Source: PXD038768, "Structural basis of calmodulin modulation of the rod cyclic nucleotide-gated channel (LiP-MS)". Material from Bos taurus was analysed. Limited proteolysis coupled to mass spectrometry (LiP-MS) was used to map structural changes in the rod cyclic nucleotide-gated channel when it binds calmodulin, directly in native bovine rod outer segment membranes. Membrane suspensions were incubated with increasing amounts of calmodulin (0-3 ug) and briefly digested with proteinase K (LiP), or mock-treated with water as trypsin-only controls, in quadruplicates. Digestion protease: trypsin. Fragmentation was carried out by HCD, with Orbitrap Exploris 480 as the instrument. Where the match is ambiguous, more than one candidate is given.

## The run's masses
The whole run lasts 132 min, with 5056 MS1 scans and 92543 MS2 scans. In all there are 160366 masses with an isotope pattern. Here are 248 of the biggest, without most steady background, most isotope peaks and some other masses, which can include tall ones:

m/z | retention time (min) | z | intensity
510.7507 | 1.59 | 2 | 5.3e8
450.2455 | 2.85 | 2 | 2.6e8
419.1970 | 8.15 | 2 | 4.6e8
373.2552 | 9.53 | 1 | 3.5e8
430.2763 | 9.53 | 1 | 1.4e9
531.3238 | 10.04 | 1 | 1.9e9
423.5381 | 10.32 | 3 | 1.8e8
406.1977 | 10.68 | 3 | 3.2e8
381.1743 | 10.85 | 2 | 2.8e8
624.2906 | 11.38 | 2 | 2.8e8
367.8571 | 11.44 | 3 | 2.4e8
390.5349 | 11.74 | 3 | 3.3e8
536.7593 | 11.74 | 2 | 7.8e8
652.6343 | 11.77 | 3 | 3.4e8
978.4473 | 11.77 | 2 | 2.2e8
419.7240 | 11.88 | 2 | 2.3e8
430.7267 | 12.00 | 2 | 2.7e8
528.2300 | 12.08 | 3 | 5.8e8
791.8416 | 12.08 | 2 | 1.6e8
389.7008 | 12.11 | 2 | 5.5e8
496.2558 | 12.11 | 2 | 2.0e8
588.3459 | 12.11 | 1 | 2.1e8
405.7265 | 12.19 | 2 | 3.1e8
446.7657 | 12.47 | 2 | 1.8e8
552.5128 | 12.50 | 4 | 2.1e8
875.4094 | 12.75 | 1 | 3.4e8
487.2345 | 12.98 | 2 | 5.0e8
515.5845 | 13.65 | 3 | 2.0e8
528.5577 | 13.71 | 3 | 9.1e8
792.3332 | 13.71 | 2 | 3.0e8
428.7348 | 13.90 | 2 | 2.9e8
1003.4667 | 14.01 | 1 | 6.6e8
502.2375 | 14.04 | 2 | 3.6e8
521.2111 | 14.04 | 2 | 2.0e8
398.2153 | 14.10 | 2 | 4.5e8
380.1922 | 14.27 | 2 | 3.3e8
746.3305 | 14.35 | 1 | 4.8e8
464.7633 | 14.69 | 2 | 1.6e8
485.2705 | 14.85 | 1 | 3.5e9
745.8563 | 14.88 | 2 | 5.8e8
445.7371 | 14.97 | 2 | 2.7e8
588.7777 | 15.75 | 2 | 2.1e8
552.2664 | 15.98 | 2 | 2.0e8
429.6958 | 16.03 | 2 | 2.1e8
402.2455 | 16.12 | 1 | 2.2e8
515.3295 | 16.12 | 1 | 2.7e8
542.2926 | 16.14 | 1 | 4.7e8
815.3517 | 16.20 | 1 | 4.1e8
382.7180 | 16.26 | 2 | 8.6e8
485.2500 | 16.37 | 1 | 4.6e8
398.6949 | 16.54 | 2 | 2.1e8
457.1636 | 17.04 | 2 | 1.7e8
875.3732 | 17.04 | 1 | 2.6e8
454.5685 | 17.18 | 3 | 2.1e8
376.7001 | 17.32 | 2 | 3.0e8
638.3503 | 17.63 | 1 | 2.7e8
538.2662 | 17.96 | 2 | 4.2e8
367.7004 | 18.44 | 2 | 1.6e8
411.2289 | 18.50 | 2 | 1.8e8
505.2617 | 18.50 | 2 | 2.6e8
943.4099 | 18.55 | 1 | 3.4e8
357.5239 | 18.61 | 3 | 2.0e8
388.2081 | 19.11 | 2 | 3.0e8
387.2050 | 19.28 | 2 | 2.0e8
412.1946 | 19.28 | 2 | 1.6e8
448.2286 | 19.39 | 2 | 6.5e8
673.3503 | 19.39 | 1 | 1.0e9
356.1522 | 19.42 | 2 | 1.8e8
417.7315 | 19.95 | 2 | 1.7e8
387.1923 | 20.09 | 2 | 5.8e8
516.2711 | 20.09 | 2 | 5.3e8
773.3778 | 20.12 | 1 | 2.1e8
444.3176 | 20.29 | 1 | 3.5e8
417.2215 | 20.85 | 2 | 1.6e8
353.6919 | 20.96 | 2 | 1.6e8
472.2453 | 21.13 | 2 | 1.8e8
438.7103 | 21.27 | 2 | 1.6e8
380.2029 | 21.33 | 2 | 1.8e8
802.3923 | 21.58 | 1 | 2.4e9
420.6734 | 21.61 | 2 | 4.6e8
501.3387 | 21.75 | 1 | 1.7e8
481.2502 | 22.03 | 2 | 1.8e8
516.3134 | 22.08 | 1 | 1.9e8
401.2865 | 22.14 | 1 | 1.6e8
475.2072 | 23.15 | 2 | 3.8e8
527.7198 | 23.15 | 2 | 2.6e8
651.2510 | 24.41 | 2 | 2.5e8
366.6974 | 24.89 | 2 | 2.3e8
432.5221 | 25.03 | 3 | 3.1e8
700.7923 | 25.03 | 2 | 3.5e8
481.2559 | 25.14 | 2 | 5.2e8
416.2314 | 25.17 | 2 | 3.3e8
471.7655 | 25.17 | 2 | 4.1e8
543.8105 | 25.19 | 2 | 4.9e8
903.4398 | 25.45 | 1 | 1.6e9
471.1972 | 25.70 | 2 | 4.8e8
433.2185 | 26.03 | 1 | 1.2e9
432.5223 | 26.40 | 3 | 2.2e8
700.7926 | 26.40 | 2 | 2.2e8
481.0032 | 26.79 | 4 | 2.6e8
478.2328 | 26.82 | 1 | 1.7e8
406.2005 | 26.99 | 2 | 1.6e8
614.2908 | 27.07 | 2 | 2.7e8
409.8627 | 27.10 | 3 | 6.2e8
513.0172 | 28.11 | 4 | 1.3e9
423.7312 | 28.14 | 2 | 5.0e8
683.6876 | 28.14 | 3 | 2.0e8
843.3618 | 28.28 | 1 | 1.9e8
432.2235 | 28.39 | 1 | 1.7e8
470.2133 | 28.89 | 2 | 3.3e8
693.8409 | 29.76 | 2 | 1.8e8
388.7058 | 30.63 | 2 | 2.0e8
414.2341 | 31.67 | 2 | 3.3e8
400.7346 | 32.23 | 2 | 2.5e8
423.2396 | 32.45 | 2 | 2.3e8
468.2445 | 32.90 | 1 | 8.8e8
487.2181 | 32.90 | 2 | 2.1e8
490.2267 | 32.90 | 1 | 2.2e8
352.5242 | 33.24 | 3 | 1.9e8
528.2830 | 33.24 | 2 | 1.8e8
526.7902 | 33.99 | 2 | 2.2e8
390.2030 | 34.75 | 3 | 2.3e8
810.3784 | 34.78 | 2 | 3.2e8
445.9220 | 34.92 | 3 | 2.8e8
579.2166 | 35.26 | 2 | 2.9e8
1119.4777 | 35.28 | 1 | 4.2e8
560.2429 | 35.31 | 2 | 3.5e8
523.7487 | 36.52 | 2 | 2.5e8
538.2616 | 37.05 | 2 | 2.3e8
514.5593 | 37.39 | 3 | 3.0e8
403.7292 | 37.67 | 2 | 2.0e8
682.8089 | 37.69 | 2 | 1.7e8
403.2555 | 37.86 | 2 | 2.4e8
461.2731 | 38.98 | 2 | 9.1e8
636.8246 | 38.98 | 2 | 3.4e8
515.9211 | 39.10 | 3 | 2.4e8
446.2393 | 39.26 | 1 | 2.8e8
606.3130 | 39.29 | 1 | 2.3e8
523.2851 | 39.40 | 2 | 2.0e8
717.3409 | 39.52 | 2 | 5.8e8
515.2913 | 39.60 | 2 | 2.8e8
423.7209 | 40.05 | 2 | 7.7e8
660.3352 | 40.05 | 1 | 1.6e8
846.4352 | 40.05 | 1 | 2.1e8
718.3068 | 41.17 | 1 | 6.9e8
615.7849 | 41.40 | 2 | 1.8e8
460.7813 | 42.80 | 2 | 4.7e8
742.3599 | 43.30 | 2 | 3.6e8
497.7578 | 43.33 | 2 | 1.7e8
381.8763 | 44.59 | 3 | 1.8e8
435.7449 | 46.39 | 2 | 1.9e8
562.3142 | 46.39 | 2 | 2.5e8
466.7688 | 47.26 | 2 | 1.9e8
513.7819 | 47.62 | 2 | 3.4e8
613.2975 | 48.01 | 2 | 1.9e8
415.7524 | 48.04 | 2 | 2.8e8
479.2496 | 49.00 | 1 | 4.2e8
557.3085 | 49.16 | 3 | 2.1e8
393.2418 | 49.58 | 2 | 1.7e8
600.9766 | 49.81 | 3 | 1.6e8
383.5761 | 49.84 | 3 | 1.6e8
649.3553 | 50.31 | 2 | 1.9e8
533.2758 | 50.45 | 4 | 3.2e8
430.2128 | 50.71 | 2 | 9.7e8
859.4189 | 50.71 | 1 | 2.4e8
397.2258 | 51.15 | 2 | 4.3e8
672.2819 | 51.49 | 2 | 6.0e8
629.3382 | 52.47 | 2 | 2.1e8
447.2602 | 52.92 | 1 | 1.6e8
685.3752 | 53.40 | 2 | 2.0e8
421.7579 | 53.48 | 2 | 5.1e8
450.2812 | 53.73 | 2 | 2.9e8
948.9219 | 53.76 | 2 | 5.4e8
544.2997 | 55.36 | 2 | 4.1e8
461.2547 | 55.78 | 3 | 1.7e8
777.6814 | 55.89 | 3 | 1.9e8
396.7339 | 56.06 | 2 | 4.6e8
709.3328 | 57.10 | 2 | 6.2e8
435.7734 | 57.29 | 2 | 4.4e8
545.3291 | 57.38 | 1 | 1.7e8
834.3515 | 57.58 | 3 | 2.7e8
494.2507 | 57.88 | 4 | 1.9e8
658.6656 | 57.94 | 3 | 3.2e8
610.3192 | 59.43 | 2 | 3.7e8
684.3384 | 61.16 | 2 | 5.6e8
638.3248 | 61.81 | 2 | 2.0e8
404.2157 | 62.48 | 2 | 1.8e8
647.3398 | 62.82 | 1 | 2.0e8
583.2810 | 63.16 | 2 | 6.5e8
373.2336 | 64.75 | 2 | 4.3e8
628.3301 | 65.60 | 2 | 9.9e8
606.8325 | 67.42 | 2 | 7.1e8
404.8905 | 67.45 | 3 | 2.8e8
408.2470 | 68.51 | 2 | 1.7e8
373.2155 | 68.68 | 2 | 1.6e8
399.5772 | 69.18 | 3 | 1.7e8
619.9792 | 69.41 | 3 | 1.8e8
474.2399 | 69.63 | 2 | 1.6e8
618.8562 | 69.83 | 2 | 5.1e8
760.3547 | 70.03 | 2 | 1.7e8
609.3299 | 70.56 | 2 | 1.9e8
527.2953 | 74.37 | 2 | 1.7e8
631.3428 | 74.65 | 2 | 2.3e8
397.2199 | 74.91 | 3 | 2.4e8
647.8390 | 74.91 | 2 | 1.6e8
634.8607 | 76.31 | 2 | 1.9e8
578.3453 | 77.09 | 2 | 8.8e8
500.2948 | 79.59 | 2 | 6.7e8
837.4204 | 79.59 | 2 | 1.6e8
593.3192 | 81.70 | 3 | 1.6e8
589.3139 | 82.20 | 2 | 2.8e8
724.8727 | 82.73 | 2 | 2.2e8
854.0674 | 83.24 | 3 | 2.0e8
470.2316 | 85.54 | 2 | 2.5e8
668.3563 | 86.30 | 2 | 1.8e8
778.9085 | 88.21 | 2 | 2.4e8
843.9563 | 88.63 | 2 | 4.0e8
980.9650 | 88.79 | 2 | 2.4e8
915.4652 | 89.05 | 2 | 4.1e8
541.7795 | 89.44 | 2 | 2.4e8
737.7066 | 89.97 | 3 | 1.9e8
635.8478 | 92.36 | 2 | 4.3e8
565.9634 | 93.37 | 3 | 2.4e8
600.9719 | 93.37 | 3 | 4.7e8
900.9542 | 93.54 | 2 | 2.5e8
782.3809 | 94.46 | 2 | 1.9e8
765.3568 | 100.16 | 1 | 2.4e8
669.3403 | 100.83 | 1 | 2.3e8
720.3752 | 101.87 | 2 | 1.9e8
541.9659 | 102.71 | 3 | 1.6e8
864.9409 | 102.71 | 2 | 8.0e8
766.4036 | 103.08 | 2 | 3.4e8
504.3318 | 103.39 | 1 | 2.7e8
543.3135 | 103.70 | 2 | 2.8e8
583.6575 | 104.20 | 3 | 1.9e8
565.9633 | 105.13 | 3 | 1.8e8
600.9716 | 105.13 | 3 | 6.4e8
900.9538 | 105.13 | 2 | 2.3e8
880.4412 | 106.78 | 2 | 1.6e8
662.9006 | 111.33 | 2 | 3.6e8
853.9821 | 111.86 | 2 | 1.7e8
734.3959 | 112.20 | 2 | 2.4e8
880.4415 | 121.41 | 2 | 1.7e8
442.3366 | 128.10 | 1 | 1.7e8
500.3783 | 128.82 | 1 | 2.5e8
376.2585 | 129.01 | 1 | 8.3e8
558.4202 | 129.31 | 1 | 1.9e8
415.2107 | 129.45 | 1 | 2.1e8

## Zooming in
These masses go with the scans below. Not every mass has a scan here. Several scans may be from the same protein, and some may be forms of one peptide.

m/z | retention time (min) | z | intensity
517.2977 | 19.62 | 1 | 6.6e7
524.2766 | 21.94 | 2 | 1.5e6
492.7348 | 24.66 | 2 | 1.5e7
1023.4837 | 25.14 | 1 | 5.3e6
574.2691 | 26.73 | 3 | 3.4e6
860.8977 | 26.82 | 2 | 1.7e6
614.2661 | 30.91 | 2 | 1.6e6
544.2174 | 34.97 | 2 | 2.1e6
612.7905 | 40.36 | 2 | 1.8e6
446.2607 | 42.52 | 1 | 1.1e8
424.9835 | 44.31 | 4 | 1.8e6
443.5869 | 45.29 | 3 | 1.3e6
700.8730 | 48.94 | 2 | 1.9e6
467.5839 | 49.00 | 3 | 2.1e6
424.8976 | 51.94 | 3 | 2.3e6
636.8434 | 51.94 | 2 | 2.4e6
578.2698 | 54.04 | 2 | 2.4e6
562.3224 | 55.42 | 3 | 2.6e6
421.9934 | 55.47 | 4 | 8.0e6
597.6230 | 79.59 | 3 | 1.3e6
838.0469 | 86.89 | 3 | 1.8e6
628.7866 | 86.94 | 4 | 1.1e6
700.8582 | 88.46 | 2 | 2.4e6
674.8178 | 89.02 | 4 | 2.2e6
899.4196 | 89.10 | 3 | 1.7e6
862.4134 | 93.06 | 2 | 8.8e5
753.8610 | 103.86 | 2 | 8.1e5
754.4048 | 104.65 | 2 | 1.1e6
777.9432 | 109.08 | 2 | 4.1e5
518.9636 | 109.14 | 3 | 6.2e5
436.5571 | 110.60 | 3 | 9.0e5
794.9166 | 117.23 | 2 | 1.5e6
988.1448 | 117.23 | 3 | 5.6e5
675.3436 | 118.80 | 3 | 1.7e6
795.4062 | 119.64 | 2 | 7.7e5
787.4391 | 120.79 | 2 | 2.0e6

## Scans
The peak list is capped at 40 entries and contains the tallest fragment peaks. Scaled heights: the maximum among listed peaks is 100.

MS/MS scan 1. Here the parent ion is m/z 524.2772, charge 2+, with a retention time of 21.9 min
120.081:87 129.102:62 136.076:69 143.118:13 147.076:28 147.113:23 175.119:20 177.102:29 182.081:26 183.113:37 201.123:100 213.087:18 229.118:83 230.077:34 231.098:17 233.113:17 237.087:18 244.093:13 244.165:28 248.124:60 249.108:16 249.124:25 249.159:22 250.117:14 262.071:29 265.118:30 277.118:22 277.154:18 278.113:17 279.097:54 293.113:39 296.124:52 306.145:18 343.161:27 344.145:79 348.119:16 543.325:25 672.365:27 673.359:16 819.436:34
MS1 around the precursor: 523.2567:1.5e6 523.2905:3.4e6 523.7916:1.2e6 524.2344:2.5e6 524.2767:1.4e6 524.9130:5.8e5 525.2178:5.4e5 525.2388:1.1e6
Ranked matches:
#1 EVFENGKPK (firm)
Fragment assignments:
* 120.081 = Imm-F
* 129.102 = y1-H2O
* 147.113 = y1
* 201.123 = a2
* 229.118 = b2
* 244.165 = y2
* 543.325 = y5
* 672.365 = y6
* 819.436 = y7

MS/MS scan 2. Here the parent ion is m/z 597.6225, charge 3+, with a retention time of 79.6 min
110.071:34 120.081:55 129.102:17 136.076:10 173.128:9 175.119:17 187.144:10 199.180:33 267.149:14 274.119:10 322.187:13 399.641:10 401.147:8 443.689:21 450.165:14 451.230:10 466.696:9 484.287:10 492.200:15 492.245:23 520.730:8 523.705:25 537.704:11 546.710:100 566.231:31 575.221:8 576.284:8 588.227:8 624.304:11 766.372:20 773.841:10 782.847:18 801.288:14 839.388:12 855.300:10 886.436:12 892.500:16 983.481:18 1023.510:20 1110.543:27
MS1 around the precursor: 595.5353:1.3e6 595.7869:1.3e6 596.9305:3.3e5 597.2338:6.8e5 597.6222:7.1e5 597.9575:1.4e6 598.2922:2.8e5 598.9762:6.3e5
Ranked matches:
#1 IIDSDHSGSISLDEFR (firm)
Fragment assignments:
* 110.071 = Imm-H
* 120.081 = Imm-F
* 175.119 = y1
* 199.180 = a2
* 322.187 = y2
* 451.230 = y3
* 624.304 = y11^2
* 766.372 = y6
* 773.841 = y14-H2O^2
* 782.847 = y14^2
* 839.388 = y15^2
* 1023.510 = y9
* 1110.543 = y10

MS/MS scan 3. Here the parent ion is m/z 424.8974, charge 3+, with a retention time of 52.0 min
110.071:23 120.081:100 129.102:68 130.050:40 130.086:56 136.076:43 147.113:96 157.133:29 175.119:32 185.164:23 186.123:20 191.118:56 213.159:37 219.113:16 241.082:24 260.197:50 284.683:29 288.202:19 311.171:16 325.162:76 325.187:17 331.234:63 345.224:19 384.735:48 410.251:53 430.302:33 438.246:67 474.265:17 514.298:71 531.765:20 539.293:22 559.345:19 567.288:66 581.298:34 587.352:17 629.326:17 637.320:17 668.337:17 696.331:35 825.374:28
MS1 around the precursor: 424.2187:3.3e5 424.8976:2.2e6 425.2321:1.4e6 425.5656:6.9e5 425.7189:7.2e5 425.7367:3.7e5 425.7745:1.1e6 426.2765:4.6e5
Ranked matches:
#1 EGRLEEEVALK (firm)
Fragment assignments:
* 129.102 = y1-H2O
* 130.086 = y1-NH3
* 147.113 = y1
* 260.197 = y2
* 325.162 = b3-H2O
* 331.234 = y3
* 430.302 = y4
* 438.246 = b4-H2O
* 559.345 = y5
* 567.288 = b5-H2O
* 696.331 = b6-H2O
* 825.374 = b7-H2O

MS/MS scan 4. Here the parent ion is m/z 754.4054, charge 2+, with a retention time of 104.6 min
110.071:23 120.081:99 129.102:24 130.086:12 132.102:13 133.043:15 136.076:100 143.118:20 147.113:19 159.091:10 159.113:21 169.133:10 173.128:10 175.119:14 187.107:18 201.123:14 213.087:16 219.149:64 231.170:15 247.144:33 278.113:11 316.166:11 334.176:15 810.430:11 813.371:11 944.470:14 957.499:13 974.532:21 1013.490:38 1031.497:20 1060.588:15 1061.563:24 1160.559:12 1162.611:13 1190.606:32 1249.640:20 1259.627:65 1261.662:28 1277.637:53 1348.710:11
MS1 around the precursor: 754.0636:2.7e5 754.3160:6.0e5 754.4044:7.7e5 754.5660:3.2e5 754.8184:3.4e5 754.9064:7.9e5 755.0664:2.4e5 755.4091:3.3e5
Ranked matches:
#1 VFSILREESESVL (firm)
Fragment assignments:
* 120.081 = Imm-F
* 132.102 = y1
* 159.113 = internal-SV-CO
* 173.128 = internal-SI-CO
* 187.107 = internal-SV
* 201.123 = internal-SI
* 219.149 = a2
* 231.170 = y2
* 247.144 = b2
* 316.166 = b3-H2O
* 334.176 = b3
* 957.499 = b8-NH3
* 974.532 = b8
* 1061.563 = b9
* 1162.611 = a10
* 1190.606 = b10
* 1249.640 = a11
* 1259.627 = b11-H2O
* 1261.662 = y11
* 1277.637 = b11

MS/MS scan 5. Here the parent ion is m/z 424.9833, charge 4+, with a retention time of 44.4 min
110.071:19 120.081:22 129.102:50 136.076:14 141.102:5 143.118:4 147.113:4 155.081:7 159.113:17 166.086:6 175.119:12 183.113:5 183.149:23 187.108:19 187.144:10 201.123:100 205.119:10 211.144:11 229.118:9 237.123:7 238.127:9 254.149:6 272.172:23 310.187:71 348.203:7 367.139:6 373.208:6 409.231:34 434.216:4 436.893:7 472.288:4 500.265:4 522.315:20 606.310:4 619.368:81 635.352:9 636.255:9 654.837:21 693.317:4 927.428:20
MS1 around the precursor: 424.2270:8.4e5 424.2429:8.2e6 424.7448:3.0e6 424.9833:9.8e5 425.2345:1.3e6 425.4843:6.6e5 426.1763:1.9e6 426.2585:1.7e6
Ranked matches:
#1 LFKPGVKPHC(+57.02)VC(+57.02)VR (firm)
Fragment assignments:
* 110.071 = Imm-H
* 120.081 = Imm-F
* 175.119 = y1
* 272.172 = b5^2
* 434.216 = y3
* 436.893 = y11^3
* 606.310 = y10^2
* 654.837 = y11^2
* 693.317 = y5
* 927.428 = y7

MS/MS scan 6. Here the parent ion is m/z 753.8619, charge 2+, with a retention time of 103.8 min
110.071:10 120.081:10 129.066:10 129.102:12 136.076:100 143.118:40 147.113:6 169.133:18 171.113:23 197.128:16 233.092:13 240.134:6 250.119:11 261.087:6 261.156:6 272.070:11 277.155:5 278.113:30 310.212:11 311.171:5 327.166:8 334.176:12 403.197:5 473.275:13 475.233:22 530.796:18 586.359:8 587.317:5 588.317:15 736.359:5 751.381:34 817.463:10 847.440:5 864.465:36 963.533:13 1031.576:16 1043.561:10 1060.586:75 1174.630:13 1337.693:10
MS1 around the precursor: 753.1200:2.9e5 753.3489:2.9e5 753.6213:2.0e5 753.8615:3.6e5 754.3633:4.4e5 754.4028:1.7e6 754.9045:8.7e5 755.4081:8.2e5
Ranked matches:
#1 EC(+57.02)ADPALDFLVEK (tentative)
Fragment assignments:
* 120.081 = Imm-F
* 129.102 = y1-H2O
* 147.113 = y1
* 272.070 = b2-H2O
* 1031.576 = y9

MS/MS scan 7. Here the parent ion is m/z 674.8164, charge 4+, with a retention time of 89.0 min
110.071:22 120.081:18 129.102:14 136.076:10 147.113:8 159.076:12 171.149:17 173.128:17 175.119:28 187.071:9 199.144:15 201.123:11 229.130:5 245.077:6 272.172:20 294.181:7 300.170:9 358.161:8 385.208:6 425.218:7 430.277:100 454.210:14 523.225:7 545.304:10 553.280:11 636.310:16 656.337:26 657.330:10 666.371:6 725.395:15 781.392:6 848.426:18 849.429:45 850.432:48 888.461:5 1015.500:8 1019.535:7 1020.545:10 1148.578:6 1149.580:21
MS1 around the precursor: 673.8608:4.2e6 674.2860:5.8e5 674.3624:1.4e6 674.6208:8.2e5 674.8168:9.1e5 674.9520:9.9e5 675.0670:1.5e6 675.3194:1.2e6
Ranked matches:
#1 IAAHQDPGTELLHC(+57.02)ENEDLVC(+57.02)FK (good)
Fragment assignments:
* 110.071 = Imm-H
* 120.081 = Imm-F
* 129.102 = y1-H2O
* 147.113 = y1
* 294.181 = y2
* 454.210 = y3
* 553.280 = y4
* 636.310 = b6
* 781.392 = y6

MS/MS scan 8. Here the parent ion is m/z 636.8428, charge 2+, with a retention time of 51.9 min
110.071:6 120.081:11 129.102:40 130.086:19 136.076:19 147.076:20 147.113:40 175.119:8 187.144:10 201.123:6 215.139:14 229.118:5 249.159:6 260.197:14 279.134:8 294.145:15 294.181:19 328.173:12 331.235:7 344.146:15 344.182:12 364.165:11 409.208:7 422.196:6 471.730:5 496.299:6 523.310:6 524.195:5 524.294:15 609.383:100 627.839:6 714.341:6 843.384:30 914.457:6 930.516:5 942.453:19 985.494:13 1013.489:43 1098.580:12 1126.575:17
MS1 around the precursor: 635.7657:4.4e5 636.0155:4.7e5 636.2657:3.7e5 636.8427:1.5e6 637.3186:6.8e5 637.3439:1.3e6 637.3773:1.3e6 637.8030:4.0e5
Same neutral mass as scan 3, in a different charge state and at about the same time. Recurring here: that scan's y1, y2 and y3.
Ranked matches:
#1 EGRLEEEVALK (firm)
Fragment assignments:
* 129.102 = y1-H2O
* 130.086 = y1-NH3
* 147.113 = y1
* 260.197 = y2
* 331.235 = y3
* 422.196 = b7^2
* 471.730 = b8^2
* 627.839 = precursor-H2O^2
* 714.341 = b6
* 843.384 = b7
* 914.457 = a8
* 930.516 = y8
* 942.453 = b8
* 985.494 = a9
* 1013.489 = b9
* 1098.580 = a10
* 1126.575 = b10

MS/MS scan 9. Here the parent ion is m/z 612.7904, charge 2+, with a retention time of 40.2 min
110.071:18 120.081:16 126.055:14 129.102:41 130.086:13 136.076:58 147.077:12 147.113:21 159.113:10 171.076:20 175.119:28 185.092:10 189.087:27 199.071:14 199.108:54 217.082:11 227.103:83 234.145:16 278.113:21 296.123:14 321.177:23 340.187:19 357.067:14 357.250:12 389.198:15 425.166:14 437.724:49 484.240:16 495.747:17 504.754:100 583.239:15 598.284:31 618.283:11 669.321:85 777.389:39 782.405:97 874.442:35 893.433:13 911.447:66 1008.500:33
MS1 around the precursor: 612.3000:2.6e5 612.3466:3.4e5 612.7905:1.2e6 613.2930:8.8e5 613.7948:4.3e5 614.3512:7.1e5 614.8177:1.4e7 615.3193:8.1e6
Ranked matches:
#1 ESPELANYSSK (firm)
Fragment assignments:
* 129.102 = y1-H2O
* 130.086 = y1-NH3
* 136.076 = Imm-Y
* 147.113 = y1
* 185.092 = internal-SP
* 189.087 = a2
* 199.071 = b2-H2O
* 199.108 = internal-PE-CO
* 217.082 = b2
* 227.103 = internal-PE
* 234.145 = y2
* 278.113 = internal-NY
* 296.123 = b3-H2O
* 321.177 = y3
* 340.187 = internal-PEL
* 425.166 = b4-H2O
* 484.240 = y4
* 495.747 = y9-H2O^2
* 504.754 = y9^2
* 598.284 = y5
* 669.321 = y6
* 782.405 = y7
* 893.433 = y8-H2O
* 911.447 = y8
* 1008.500 = y9

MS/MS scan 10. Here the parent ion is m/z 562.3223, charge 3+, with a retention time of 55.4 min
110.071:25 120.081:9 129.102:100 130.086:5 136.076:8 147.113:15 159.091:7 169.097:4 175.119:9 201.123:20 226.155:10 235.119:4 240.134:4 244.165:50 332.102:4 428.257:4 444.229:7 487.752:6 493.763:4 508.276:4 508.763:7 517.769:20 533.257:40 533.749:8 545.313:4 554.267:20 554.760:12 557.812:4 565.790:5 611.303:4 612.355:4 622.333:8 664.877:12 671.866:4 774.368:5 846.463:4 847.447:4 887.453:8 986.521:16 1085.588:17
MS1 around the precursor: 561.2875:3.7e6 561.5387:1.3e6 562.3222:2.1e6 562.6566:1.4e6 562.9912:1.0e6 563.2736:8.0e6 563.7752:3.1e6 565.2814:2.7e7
Ranked matches:
#1 DIKPAAPHHYLVVPK (firm)
Fragment assignments:
* 110.071 = Imm-H
* 129.102 = y1-H2O
* 130.086 = y1-NH3
* 136.076 = Imm-Y
* 147.113 = y1
* 201.123 = a2
* 226.155 = y2-H2O
* 240.134 = internal-PAA
* 244.165 = y2
* 428.257 = y7^2
* 508.276 = b5-NH3
* 545.313 = y9^2
* 565.790 = b10^2
* 611.303 = internal-PAAPHH
* 622.333 = b11^2
* 664.877 = y12^2
* 671.866 = b12^2

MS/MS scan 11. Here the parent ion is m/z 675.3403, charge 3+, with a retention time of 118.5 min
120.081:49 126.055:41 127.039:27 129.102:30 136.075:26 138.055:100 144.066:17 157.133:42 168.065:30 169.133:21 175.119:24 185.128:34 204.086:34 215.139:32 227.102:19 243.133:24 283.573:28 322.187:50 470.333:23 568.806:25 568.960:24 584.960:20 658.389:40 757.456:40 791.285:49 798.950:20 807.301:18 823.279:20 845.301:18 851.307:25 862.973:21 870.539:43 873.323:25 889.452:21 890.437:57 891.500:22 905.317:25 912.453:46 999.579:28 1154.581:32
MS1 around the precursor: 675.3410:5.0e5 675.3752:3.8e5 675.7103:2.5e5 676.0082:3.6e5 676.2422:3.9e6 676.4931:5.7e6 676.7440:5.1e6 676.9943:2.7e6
Ranked matches: no reliable match

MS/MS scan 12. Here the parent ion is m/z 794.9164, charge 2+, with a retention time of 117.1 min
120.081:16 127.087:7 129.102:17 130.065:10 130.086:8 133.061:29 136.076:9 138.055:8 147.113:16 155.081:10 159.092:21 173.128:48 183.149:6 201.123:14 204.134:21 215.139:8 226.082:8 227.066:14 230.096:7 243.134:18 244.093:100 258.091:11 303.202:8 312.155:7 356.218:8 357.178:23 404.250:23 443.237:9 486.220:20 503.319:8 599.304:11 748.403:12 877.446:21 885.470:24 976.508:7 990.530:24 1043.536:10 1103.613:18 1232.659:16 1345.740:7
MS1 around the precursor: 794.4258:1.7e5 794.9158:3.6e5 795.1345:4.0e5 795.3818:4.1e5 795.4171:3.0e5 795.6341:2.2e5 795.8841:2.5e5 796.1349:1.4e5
Ranked matches:
#1 DQIELIENMVTVGK (firm)
Fragment assignments:
* 129.102 = y1-H2O
* 130.086 = y1-NH3
* 147.113 = y1
* 173.128 = internal-VT-CO
* 201.123 = internal-VT
* 204.134 = y2
* 215.139 = internal-IE-CO
* 226.082 = b2-H2O
* 227.066 = b2-NH3
* 243.134 = internal-IE
* 244.093 = b2
* 303.202 = y3
* 356.218 = internal-IEL
* 357.178 = b3
* 404.250 = y4
* 486.220 = b4
* 503.319 = y5
* 599.304 = b5
* 748.403 = y7
* 877.446 = y8
* 990.530 = y9
* 1103.613 = y10
* 1232.659 = y11
* 1345.740 = y12

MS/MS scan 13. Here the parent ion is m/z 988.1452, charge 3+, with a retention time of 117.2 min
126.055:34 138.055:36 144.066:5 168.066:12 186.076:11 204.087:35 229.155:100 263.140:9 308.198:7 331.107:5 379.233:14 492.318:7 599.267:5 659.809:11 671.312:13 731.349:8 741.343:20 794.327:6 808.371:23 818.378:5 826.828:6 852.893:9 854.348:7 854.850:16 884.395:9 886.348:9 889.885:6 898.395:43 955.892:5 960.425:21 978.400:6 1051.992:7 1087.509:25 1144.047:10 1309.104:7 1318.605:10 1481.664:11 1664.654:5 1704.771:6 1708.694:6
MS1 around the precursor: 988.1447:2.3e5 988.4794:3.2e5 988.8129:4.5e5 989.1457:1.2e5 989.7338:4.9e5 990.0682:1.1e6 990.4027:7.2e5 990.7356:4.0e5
Ranked matches:
#1 NRGDLDHPNLGEYPGC(+57.02)PPLAITC(+57.02)SVPL (good)
Fragment assignments:
* 229.155 = y2
* 308.198 = internal-PPL
* 379.233 = internal-PPLA
* 492.318 = internal-PPLAI
* 659.809 = b12^2
* 671.312 = b6
* 741.343 = b13^2
* 808.371 = b7
* 818.378 = b15^2
* 889.885 = b16-NH3^2
* 898.395 = b16^2
* 1051.992 = b19^2
* 1087.509 = b20^2
* 1144.047 = b21^2
* 1309.104 = b24-H2O^2
* 1318.605 = b12
* 1481.664 = b13

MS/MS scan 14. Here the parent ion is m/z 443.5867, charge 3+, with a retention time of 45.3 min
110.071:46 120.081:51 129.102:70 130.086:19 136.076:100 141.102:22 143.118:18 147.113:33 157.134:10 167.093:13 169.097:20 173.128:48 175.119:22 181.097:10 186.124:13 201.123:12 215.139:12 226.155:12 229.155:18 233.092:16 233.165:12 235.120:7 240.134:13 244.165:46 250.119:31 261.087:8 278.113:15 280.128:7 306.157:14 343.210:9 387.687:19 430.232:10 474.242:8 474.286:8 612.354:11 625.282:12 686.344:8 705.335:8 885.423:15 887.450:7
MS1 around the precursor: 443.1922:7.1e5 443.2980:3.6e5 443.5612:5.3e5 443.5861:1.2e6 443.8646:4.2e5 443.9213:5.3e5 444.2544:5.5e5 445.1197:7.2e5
Against scan 10, this peptide measures about 356.21 Da lighter. Shared peaks include that scan's y1 and y2. Moved by the same mass, divided by the ion's charge: scan 10's b10^2 to 387.687 (b7^2 here).
Ranked matches:
#1 PAAPHHYLVVPK (firm)
Fragment assignments:
* 110.071 = Imm-H
* 129.102 = y1-H2O
* 130.086 = y1-NH3
* 136.076 = Imm-Y
* 141.102 = a2
* 147.113 = y1
* 169.097 = b2
* 226.155 = y2-H2O
* 235.120 = internal-PH
* 240.134 = b3
* 244.165 = y2
* 306.157 = b6^2
* 387.687 = b7^2
* 474.242 = b5
* 887.450 = b8

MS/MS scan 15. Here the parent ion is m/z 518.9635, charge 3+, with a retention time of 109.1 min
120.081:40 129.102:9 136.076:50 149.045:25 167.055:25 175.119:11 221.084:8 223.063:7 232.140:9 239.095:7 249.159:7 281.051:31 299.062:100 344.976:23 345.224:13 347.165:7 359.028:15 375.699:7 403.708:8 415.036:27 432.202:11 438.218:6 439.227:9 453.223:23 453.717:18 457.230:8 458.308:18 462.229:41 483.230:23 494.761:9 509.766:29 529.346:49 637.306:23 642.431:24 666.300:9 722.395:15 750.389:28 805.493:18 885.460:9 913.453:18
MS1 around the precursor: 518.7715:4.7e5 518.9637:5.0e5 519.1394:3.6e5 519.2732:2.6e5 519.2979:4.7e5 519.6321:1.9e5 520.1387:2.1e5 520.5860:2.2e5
Ranked matches:
#1 GRPGDPGLYLALLGR (firm)
Fragment assignments:
* 136.076 = Imm-Y
* 175.119 = y1
* 232.140 = y2
* 345.224 = y3
* 375.699 = b8^2
* 457.230 = b9^2
* 458.308 = y4
* 483.230 = b5
* 529.346 = y5
* 637.306 = b7
* 642.431 = y6
* 722.395 = a8
* 750.389 = b8
* 805.493 = y7
* 885.460 = a9
* 913.453 = b9

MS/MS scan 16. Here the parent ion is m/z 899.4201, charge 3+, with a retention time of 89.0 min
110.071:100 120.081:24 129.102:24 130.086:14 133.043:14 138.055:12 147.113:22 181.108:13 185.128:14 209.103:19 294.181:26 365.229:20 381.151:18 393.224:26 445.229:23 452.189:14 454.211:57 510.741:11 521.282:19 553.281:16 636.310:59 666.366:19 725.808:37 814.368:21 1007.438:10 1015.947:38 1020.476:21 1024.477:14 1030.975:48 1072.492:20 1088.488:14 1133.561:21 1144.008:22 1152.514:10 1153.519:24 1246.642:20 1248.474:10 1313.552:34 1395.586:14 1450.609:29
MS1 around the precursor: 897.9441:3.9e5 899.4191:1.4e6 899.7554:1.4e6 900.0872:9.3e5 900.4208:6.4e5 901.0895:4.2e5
The same neutral mass as scan 7, in a different charge state and at about the same time. Recurring here: scan 7's b6, y1, y2, y3 and y4.
Ranked matches:
#1 IAAHQDPGTELLHC(+57.02)ENEDLVC(+57.02)FK (firm)
Fragment assignments:
* 110.071 = Imm-H
* 120.081 = Imm-F
* 129.102 = y1-H2O
* 130.086 = y1-NH3
* 133.043 = Imm-C(cam)
* 147.113 = y1
* 181.108 = internal-AH-CO
* 185.128 = b2
* 209.103 = internal-AH
* 294.181 = y2
* 365.229 = a4
* 381.151 = internal-HQD
* 393.224 = b4
* 452.189 = internal-AHQD
* 454.211 = y3
* 510.741 = b10^2
* 521.282 = b5
* 553.281 = y4
* 636.310 = b6
* 666.366 = y5
* 725.808 = y11^2
* 814.368 = y20^3
* 1015.947 = b18^2
* 1020.476 = b10
* 1024.477 = y8
* 1030.975 = y17^2
* 1072.492 = b19^2
* 1088.488 = y18^2
* 1133.561 = b11
* 1144.008 = y19-NH3^2
* 1152.514 = y19^2
* 1153.519 = y9
* 1246.642 = b12
* 1313.552 = y10
* 1450.609 = y11

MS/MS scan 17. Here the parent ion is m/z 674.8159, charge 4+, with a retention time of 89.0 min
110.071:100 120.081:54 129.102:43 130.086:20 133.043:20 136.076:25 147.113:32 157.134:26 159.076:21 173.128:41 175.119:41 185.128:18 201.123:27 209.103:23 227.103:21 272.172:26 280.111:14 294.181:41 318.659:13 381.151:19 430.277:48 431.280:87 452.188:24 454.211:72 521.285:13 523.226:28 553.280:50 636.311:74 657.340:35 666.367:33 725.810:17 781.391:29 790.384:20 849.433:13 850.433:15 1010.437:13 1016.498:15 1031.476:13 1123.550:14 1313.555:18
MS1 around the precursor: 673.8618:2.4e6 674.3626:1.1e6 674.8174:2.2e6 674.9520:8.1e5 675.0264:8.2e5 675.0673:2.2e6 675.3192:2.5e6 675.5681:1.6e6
The same precursor as scan 7 and at about the same time. The peaks in common include that scan's b6, y1, y2, y3, y4 and y6.
Ranked matches:
#1 IAAHQDPGTELLHC(+57.02)ENEDLVC(+57.02)FK (firm)
Fragment assignments:
* 110.071 = Imm-H
* 120.081 = Imm-F
* 129.102 = y1-H2O
* 130.086 = y1-NH3
* 133.043 = Imm-C(cam)
* 147.113 = y1
* 157.134 = a2
* 159.076 = internal-GT
* 185.128 = b2
* 209.103 = internal-AH
* 294.181 = y2
* 318.659 = b6^2
* 381.151 = internal-HQD
* 452.188 = internal-AHQD
* 454.211 = y3
* 521.285 = b5
* 553.280 = y4
* 636.311 = b6
* 666.367 = y5
* 725.810 = y11^2
* 781.391 = y6
* 790.384 = b8
* 1313.555 = y10

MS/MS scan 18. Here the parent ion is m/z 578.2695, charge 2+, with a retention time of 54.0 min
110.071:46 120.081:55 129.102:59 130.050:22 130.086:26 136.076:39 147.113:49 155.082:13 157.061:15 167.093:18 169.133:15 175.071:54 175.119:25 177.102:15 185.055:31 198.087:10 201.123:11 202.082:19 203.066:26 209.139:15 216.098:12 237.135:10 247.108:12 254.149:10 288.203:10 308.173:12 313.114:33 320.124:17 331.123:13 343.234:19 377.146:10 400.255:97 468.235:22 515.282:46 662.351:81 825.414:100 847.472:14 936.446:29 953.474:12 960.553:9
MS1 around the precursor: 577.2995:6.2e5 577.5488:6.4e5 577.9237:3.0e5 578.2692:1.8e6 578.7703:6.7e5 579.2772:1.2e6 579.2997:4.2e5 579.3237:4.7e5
Ranked matches:
#1 DSQYFDGPVK (firm)
Fragment assignments:
* 120.081 = Imm-F
* 129.102 = y1-H2O
* 130.086 = y1-NH3
* 136.076 = Imm-Y
* 147.113 = y1
* 155.082 = internal-GP
* 175.071 = a2
* 185.055 = b2-H2O
* 198.087 = internal-SQ-H2O
* 203.066 = b2
* 216.098 = internal-SQ
* 254.149 = internal-GPV
* 313.114 = b3-H2O
* 320.124 = internal-FDG
* 331.123 = b3
* 343.234 = y3
* 400.255 = y4
* 468.235 = y8-H2O^2
* 515.282 = y5
* 662.351 = y6
* 825.414 = y7
* 936.446 = y8-NH3
* 953.474 = y8

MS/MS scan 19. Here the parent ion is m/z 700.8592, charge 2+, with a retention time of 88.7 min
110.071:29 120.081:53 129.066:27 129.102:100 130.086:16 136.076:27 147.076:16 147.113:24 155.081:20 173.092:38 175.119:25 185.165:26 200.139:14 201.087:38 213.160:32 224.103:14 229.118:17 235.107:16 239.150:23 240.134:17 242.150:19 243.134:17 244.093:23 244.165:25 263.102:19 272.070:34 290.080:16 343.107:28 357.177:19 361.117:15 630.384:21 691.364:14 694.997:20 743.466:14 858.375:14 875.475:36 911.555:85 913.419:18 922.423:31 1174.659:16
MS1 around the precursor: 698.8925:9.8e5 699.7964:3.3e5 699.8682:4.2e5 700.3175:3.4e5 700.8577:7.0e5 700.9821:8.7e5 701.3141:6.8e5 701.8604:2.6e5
Ranked matches:
#1 EC(+57.02)AEPALGLLAEK (firm)
Fragment assignments:
* 129.102 = y1-H2O
* 130.086 = y1-NH3
* 147.113 = y1
* 242.150 = internal-ALG
* 272.070 = b2-H2O
* 290.080 = b2
* 343.107 = b3-H2O
* 361.117 = b3
* 630.384 = y6
* 743.466 = y7
* 911.555 = y9

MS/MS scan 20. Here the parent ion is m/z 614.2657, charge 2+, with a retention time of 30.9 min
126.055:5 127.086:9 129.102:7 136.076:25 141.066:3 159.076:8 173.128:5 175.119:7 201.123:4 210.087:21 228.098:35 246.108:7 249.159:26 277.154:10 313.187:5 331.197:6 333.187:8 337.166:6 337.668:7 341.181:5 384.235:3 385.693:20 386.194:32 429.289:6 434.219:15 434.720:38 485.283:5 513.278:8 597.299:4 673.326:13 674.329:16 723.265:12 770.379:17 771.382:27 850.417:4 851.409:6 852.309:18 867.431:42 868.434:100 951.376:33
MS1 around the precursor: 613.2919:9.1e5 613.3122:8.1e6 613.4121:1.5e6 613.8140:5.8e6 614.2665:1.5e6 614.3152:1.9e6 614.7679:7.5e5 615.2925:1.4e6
Ranked matches:
#1 YIVENC(+57.02)NC(+57.02)R (fair)
#2 YLVENC(+57.02)NC(+57.02)R (speculative)
I/L variants: identical fragment masses.
Fragment assignments (first sequence):
* 136.076 = Imm-Y
* 175.119 = y1
* 249.159 = a2
* 277.154 = b2
* 723.265 = y5
* 852.309 = y6
* 951.376 = y7

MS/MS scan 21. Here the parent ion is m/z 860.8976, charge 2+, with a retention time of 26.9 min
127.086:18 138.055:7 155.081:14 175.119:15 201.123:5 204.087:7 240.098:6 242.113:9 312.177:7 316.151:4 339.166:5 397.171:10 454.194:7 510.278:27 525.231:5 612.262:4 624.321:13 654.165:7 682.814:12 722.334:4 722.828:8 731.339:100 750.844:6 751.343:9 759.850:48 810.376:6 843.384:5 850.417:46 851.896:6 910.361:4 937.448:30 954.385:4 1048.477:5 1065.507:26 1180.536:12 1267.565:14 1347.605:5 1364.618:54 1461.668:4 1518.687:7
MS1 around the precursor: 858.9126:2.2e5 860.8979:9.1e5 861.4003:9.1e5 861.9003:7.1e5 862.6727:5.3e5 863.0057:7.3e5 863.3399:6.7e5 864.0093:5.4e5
Ranked matches:
#1 TTGPPSDQSPENPTHR (firm)
Fragment assignments:
* 127.086 = internal-GP-CO
* 155.081 = internal-GP
* 175.119 = y1
* 242.113 = b3-H2O
* 312.177 = y2
* 339.166 = b4-H2O
* 397.171 = internal-PPSD
* 510.278 = y4
* 525.231 = internal-PPSDQ
* 612.262 = internal-PPSDQS
* 624.321 = y5
* 682.814 = y12^2
* 722.334 = y13-H2O^2
* 722.828 = y13-NH3^2
* 731.339 = y13^2
* 750.844 = y14-H2O^2
* 751.343 = y14-NH3^2
* 759.850 = y14^2
* 810.376 = y15^2
* 850.417 = y7
* 851.896 = precursor-H2O^2
* 937.448 = y8
* 1048.477 = y9-NH3
* 1065.507 = y9
* 1180.536 = y10
* 1267.565 = y11
* 1364.618 = y12
* 1461.668 = y13
* 1518.687 = y14

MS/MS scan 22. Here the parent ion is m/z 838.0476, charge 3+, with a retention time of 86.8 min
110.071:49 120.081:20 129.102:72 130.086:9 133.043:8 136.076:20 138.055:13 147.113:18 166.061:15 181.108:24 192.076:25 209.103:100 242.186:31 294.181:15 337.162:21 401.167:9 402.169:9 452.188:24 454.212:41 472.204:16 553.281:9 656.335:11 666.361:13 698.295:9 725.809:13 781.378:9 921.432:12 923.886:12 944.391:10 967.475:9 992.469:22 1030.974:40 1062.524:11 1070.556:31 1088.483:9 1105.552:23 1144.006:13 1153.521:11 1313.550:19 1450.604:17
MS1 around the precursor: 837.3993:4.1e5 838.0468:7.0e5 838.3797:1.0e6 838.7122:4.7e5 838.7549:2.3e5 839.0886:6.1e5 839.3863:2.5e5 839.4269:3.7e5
Against scan 17, this peptide measures about 184.11 Da lighter. Recurring here: scan 17's y1, y2, y3, y4, y5, y10 and y11^2. Shifted by that mass: scan 17's b5 to 337.162 (b3 here), b6 to 452.188 (b4 here).
Ranked matches:
#1 AHQDPGTELLHC(+57.02)ENEDLVC(+57.02)FK (firm)
Fragment assignments:
* 110.071 = Imm-H
* 120.081 = Imm-F
* 129.102 = y1-H2O
* 130.086 = y1-NH3
* 133.043 = Imm-C(cam)
* 147.113 = y1
* 181.108 = a2
* 209.103 = b2
* 294.181 = y2
* 337.162 = b3
* 452.188 = b4
* 454.212 = y3
* 472.204 = internal-NEDL
* 553.281 = y4
* 666.361 = y5
* 725.809 = y11^2
* 923.886 = b16^2
* 1030.974 = y17^2
* 1062.524 = b10
* 1088.483 = y18^2
* 1144.006 = y19-NH3^2
* 1153.521 = y9
* 1313.550 = y10
* 1450.604 = y11

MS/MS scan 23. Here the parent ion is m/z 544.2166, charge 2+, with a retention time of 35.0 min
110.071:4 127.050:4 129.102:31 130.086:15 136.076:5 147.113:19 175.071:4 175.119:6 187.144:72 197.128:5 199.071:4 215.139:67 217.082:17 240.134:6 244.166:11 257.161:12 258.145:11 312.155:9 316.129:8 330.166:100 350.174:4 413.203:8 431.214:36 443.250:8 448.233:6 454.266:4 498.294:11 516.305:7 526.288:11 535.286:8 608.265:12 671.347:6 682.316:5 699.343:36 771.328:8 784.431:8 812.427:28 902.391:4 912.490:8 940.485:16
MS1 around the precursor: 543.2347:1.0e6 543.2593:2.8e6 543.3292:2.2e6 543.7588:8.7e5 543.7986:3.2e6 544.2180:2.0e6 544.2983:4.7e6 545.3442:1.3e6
Ranked matches:
#1 DSNYC(+57.02)LC(+57.02)R (good)
Fragment assignments:
* 136.076 = Imm-Y
* 175.071 = a2
* 175.119 = y1
* 431.214 = y3-NH3
* 448.233 = y3
* 608.265 = y4
* 771.328 = y5

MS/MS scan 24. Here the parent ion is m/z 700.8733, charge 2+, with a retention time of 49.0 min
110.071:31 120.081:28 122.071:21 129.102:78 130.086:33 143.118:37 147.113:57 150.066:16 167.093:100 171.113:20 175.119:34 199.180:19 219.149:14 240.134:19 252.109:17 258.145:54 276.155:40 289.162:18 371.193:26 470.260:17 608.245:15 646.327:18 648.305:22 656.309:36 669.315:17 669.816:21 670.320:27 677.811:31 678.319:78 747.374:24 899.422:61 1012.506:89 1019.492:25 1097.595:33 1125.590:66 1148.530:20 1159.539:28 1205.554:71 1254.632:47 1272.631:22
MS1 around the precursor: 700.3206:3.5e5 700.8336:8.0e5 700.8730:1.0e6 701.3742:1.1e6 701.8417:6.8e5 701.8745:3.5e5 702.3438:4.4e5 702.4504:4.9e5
Ranked matches:
#1 GLEADRQELIEK (firm)
Fragment assignments:
* 129.102 = y1-H2O
* 130.086 = y1-NH3
* 143.118 = a2
* 147.113 = y1
* 171.113 = b2
* 258.145 = y2-H2O
* 276.155 = y2
* 371.193 = b4
* 899.422 = b8
* 1012.506 = b9
* 1097.595 = a10
* 1125.590 = b10
* 1254.632 = b11

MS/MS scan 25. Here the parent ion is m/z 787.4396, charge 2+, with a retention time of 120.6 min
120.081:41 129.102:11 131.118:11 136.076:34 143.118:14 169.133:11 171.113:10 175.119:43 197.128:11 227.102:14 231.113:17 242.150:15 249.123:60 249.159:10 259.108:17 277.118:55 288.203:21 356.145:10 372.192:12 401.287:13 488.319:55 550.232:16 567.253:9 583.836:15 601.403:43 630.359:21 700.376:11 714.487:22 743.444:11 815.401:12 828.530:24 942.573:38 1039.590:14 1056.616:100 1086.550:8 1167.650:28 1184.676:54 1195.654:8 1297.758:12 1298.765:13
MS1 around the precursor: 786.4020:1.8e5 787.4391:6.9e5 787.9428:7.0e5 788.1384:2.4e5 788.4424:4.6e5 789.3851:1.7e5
Ranked matches:
#1 EFLQNNNLLSIIR (firm)
Fragment assignments:
* 120.081 = Imm-F
* 175.119 = y1
* 242.150 = internal-LQ
* 249.123 = a2
* 259.108 = b2-H2O
* 277.118 = b2
* 288.203 = y2
* 372.192 = b3-H2O
* 401.287 = y3
* 488.319 = y4
* 583.836 = y10-H2O^2
* 601.403 = y5
* 714.487 = y6
* 828.530 = y7
* 942.573 = y8
* 1039.590 = y9-NH3
* 1056.616 = y9
* 1086.550 = b9
* 1167.650 = y10-NH3
* 1184.676 = y10
* 1297.758 = y11
* 1298.765 = y11+i

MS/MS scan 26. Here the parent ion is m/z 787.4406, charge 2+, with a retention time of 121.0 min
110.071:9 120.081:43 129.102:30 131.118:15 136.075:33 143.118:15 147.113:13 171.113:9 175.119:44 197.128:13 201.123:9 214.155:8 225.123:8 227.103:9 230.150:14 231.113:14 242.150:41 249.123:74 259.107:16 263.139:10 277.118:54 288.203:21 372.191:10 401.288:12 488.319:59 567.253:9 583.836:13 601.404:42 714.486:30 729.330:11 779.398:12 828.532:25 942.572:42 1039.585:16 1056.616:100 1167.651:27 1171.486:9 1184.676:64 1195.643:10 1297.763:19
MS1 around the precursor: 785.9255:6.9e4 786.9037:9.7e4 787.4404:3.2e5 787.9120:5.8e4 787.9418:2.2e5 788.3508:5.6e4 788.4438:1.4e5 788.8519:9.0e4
The same precursor as scan 25 and at about the same time. Shared peaks include that scan's y4, y5, y6, y7, y8, y9, y10 and y11.
Ranked matches:
#1 EFLQNNNLLSIIR (firm)
Fragment assignments:
* 120.081 = Imm-F
* 175.119 = y1
* 201.123 = internal-LS
* 214.155 = internal-LQ-CO
* 242.150 = internal-LQ
* 249.123 = a2
* 259.107 = b2-H2O
* 277.118 = b2
* 288.203 = y2
* 372.191 = b3-H2O
* 401.288 = y3
* 488.319 = y4
* 583.836 = y10-H2O^2
* 601.404 = y5
* 714.486 = y6
* 828.532 = y7
* 942.572 = y8
* 1039.585 = y9-NH3
* 1056.616 = y9
* 1167.651 = y10-NH3
* 1184.676 = y10
* 1297.763 = y11

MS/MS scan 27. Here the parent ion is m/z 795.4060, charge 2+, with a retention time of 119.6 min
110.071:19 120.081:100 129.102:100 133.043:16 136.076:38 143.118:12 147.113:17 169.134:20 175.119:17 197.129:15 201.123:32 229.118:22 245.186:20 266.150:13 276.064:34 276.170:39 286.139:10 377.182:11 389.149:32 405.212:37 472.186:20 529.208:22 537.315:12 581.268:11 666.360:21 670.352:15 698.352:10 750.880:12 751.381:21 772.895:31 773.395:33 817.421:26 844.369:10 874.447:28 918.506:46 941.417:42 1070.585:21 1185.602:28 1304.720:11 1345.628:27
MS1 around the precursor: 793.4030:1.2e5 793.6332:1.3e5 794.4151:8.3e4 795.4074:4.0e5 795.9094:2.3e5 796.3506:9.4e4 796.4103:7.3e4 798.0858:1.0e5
Ranked matches:
#1 FKEPPAFGPVC(+57.02)DLL (firm)
Fragment assignments:
* 120.081 = Imm-F
* 133.043 = Imm-C(cam)
* 245.186 = y2
* 266.150 = internal-PPA
* 276.170 = b2
* 389.149 = internal-C(+57.02)DL
* 405.212 = b3
* 472.186 = internal-PVC(+57.02)D
* 670.352 = b6
* 698.352 = y6-H2O
* 773.395 = y7
* 817.421 = b7
* 874.447 = b8
* 1070.585 = b10
* 1185.602 = y11
* 1345.628 = b12

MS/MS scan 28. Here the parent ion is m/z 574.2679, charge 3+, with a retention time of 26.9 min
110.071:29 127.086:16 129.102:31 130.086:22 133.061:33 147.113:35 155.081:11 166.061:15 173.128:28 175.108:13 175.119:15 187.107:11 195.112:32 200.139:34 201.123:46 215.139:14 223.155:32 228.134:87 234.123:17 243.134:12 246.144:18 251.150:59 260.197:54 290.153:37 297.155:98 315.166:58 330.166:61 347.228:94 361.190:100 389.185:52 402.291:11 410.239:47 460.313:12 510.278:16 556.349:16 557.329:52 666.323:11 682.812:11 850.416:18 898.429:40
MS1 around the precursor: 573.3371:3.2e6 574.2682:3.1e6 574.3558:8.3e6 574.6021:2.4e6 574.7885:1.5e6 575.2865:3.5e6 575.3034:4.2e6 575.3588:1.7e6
The same neutral mass as scan 21, at another charge and at about the same time. Shared peaks include scan 21's y1, y4, y7 and y12^2.
Ranked matches:
#1 TTGPPSDQSPENPTHR (good)
Fragment assignments:
* 110.071 = Imm-H
* 175.108 = a2
* 175.119 = y1
* 510.278 = y4
* 682.812 = y12^2
* 850.416 = y7

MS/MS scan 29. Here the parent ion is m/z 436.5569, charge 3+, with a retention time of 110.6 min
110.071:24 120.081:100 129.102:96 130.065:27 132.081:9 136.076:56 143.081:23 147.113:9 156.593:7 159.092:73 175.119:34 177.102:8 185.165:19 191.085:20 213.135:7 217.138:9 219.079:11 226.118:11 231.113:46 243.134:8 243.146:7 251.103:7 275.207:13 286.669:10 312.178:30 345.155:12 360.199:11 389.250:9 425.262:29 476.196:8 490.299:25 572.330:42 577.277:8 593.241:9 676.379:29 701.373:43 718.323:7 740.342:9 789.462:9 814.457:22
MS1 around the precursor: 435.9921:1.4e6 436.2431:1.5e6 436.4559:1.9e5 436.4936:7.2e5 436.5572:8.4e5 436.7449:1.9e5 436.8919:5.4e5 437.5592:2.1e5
Ranked matches:
#1 QFSMLEFLHR (firm)
Fragment assignments:
* 110.071 = Imm-H
* 120.081 = Imm-F
* 156.593 = y2^2
* 175.119 = y1
* 191.085 = internal-SM-CO
* 213.135 = y3^2
* 219.079 = internal-SM
* 243.134 = internal-LE
* 286.669 = y4^2
* 312.178 = y2
* 345.155 = b3-H2O
* 425.262 = y3
* 476.196 = b4-H2O
* 572.330 = y4
* 701.373 = y5
* 718.323 = b6-H2O
* 814.457 = y6
Likely co-fragmented peptide: VIKWFDYLWTNKK, charge 4, m/z 435.99; its peaks: y1 147.113, y2 275.207, y3 389.250, y4 490.299, y5 676.379, y6 789.462

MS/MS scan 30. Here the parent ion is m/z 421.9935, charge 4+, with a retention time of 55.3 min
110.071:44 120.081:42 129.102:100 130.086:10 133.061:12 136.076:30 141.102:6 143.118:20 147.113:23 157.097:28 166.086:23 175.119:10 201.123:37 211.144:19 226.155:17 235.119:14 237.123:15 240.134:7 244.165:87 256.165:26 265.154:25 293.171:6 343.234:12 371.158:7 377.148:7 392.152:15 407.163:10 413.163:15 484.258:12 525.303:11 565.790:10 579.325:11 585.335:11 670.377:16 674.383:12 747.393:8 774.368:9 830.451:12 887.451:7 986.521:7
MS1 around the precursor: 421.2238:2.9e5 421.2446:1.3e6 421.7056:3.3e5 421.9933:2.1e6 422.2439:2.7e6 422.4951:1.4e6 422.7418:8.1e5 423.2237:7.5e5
The same neutral mass as scan 10, in a different charge state and at about the same time. Shared peaks include scan 10's b10^2, y1 and y2.
Ranked matches:
#1 DIKPAAPHHYLVVPK (firm)
Fragment assignments:
* 110.071 = Imm-H
* 129.102 = y1-H2O
* 130.086 = y1-NH3
* 136.076 = Imm-Y
* 147.113 = y1
* 201.123 = a2
* 226.155 = y2-H2O
* 240.134 = internal-PAA
* 244.165 = y2
* 343.234 = y3
* 484.258 = b9^2
* 525.303 = b5
* 565.790 = b10^2
* 747.393 = internal-PHHYLV
* 830.451 = b8

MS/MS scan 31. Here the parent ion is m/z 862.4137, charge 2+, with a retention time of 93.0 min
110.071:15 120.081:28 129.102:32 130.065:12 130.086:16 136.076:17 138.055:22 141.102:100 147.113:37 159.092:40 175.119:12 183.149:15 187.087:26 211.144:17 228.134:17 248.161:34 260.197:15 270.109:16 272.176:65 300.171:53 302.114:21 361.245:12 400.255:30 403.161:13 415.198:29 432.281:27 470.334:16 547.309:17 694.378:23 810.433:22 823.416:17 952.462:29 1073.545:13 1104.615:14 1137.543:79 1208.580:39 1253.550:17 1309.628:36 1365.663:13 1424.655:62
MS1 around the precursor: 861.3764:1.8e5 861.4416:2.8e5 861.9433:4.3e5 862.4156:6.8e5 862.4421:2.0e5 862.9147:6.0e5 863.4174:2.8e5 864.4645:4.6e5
Ranked matches:
#1 LWDTAGQEEFDAITK (firm)
Fragment assignments:
* 120.081 = Imm-F
* 129.102 = y1-H2O
* 130.086 = y1-NH3
* 147.113 = y1
* 159.092 = Imm-W
* 248.161 = y2
* 272.176 = a2
* 300.171 = b2
* 302.114 = internal-WD
* 361.245 = y3
* 403.161 = internal-WDT
* 415.198 = b3
* 432.281 = y4
* 547.309 = y5
* 694.378 = y6
* 823.416 = y7
* 952.462 = y8
* 1137.543 = y10
* 1208.580 = y11
* 1309.628 = y12
* 1424.655 = y13

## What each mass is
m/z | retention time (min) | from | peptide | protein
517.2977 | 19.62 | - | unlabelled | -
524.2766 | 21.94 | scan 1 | EVFENGKPK | PPP3CC
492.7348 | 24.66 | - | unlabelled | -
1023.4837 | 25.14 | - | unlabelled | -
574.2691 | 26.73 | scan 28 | TTGPPSDQSPENPTHR | CYB5D2
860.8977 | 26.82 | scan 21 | TTGPPSDQSPENPTHR | CYB5D2
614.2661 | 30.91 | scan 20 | YIVENC(+57.02)NC(+57.02)R (I or L uncertain) | ASIC2
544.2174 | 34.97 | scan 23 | DSNYC(+57.02)LC(+57.02)R | ASIC2
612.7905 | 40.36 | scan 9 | ESPELANYSSK | HINT3
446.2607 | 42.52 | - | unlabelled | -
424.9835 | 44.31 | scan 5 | LFKPGVKPHC(+57.02)VC(+57.02)VR | CYB5D2
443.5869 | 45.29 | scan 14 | PAAPHHYLVVPK | HINT3
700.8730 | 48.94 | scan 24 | GLEADRQELIEK | CYB5D2
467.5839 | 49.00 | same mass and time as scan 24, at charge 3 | GLEADRQELIEK | CYB5D2
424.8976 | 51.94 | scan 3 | EGRLEEEVALK | PPP3CC
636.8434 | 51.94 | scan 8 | EGRLEEEVALK | PPP3CC
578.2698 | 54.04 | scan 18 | DSQYFDGPVK | PPP3CC
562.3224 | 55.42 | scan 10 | DIKPAAPHHYLVVPK | HINT3
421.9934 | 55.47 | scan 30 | DIKPAAPHHYLVVPK | HINT3
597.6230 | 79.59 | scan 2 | IIDSDHSGSISLDEFR | PPEF2
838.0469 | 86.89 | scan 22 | AHQDPGTELLHC(+57.02)ENEDLVC(+57.02)FK | HINT3
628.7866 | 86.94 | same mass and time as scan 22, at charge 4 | AHQDPGTELLHC(+57.02)ENEDLVC(+57.02)FK | HINT3
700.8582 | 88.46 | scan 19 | EC(+57.02)AEPALGLLAEK | ASIC2
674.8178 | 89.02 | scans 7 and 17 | IAAHQDPGTELLHC(+57.02)ENEDLVC(+57.02)FK | HINT3
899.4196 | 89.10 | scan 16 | IAAHQDPGTELLHC(+57.02)ENEDLVC(+57.02)FK | HINT3
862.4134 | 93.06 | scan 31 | LWDTAGQEEFDAITK | RAB23
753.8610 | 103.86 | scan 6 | EC(+57.02)ADPALDFLVEK (uncertain) | a variant or close relative of ASIC2, if the peptide is right
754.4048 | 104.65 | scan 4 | VFSILREESESVL | PPP3CC
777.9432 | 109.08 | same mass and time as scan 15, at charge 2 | GRPGDPGLYLALLGR | CYB5D2
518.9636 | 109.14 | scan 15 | GRPGDPGLYLALLGR | CYB5D2
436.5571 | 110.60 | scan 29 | QFSMLEFLHR | ASIC2
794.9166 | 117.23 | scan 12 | DQIELIENMVTVGK | HINT3
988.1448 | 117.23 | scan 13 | NRGDLDHPNLGEYPGC(+57.02)PPLAITC(+57.02)SVPL | CYB5D2
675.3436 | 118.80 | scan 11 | unlabelled | -
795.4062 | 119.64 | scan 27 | FKEPPAFGPVC(+57.02)DLL | PPP3CC
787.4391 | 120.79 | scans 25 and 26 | EFLQNNNLLSIIR | PPP3CC

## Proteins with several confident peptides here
- Scans 1, 3, 4, 8, 18, 25, 26 and 27: 6 peptides of Serine/threonine-protein phosphatase (PPP3CC, A0ABZ3NNI6). These scans cover residues 30-38, 49-59, 214-227, 263-275, 412-424 and 491-500 of its 531 residues.
- Scans 5, 13, 15, 21, 24 and 28: 5 peptides of Membrane-associated progesterone receptor component 1 (CYB5D2, E1BLU0). These scans cover residues 48-62, 158-169 and 207-263 of its 263 residues.
- Scans 7, 9, 10, 12, 14, 16, 17, 22 and 30: 6 peptides of Adenosine 5'-monophosphoramidase HINT3 (HINT3, Q2YDJ4). These scans cover residues 37-47, 53-90 and 102-115 of its 182 residues.
- Scans 19, 20, 23 and 29: 4 peptides of Acid-sensing ion channel 2 (ASIC2, Q0VC38). These scans cover residues 150-159, 315-323 and 341-361 of its 512 residues. Scan 6 may belong here too.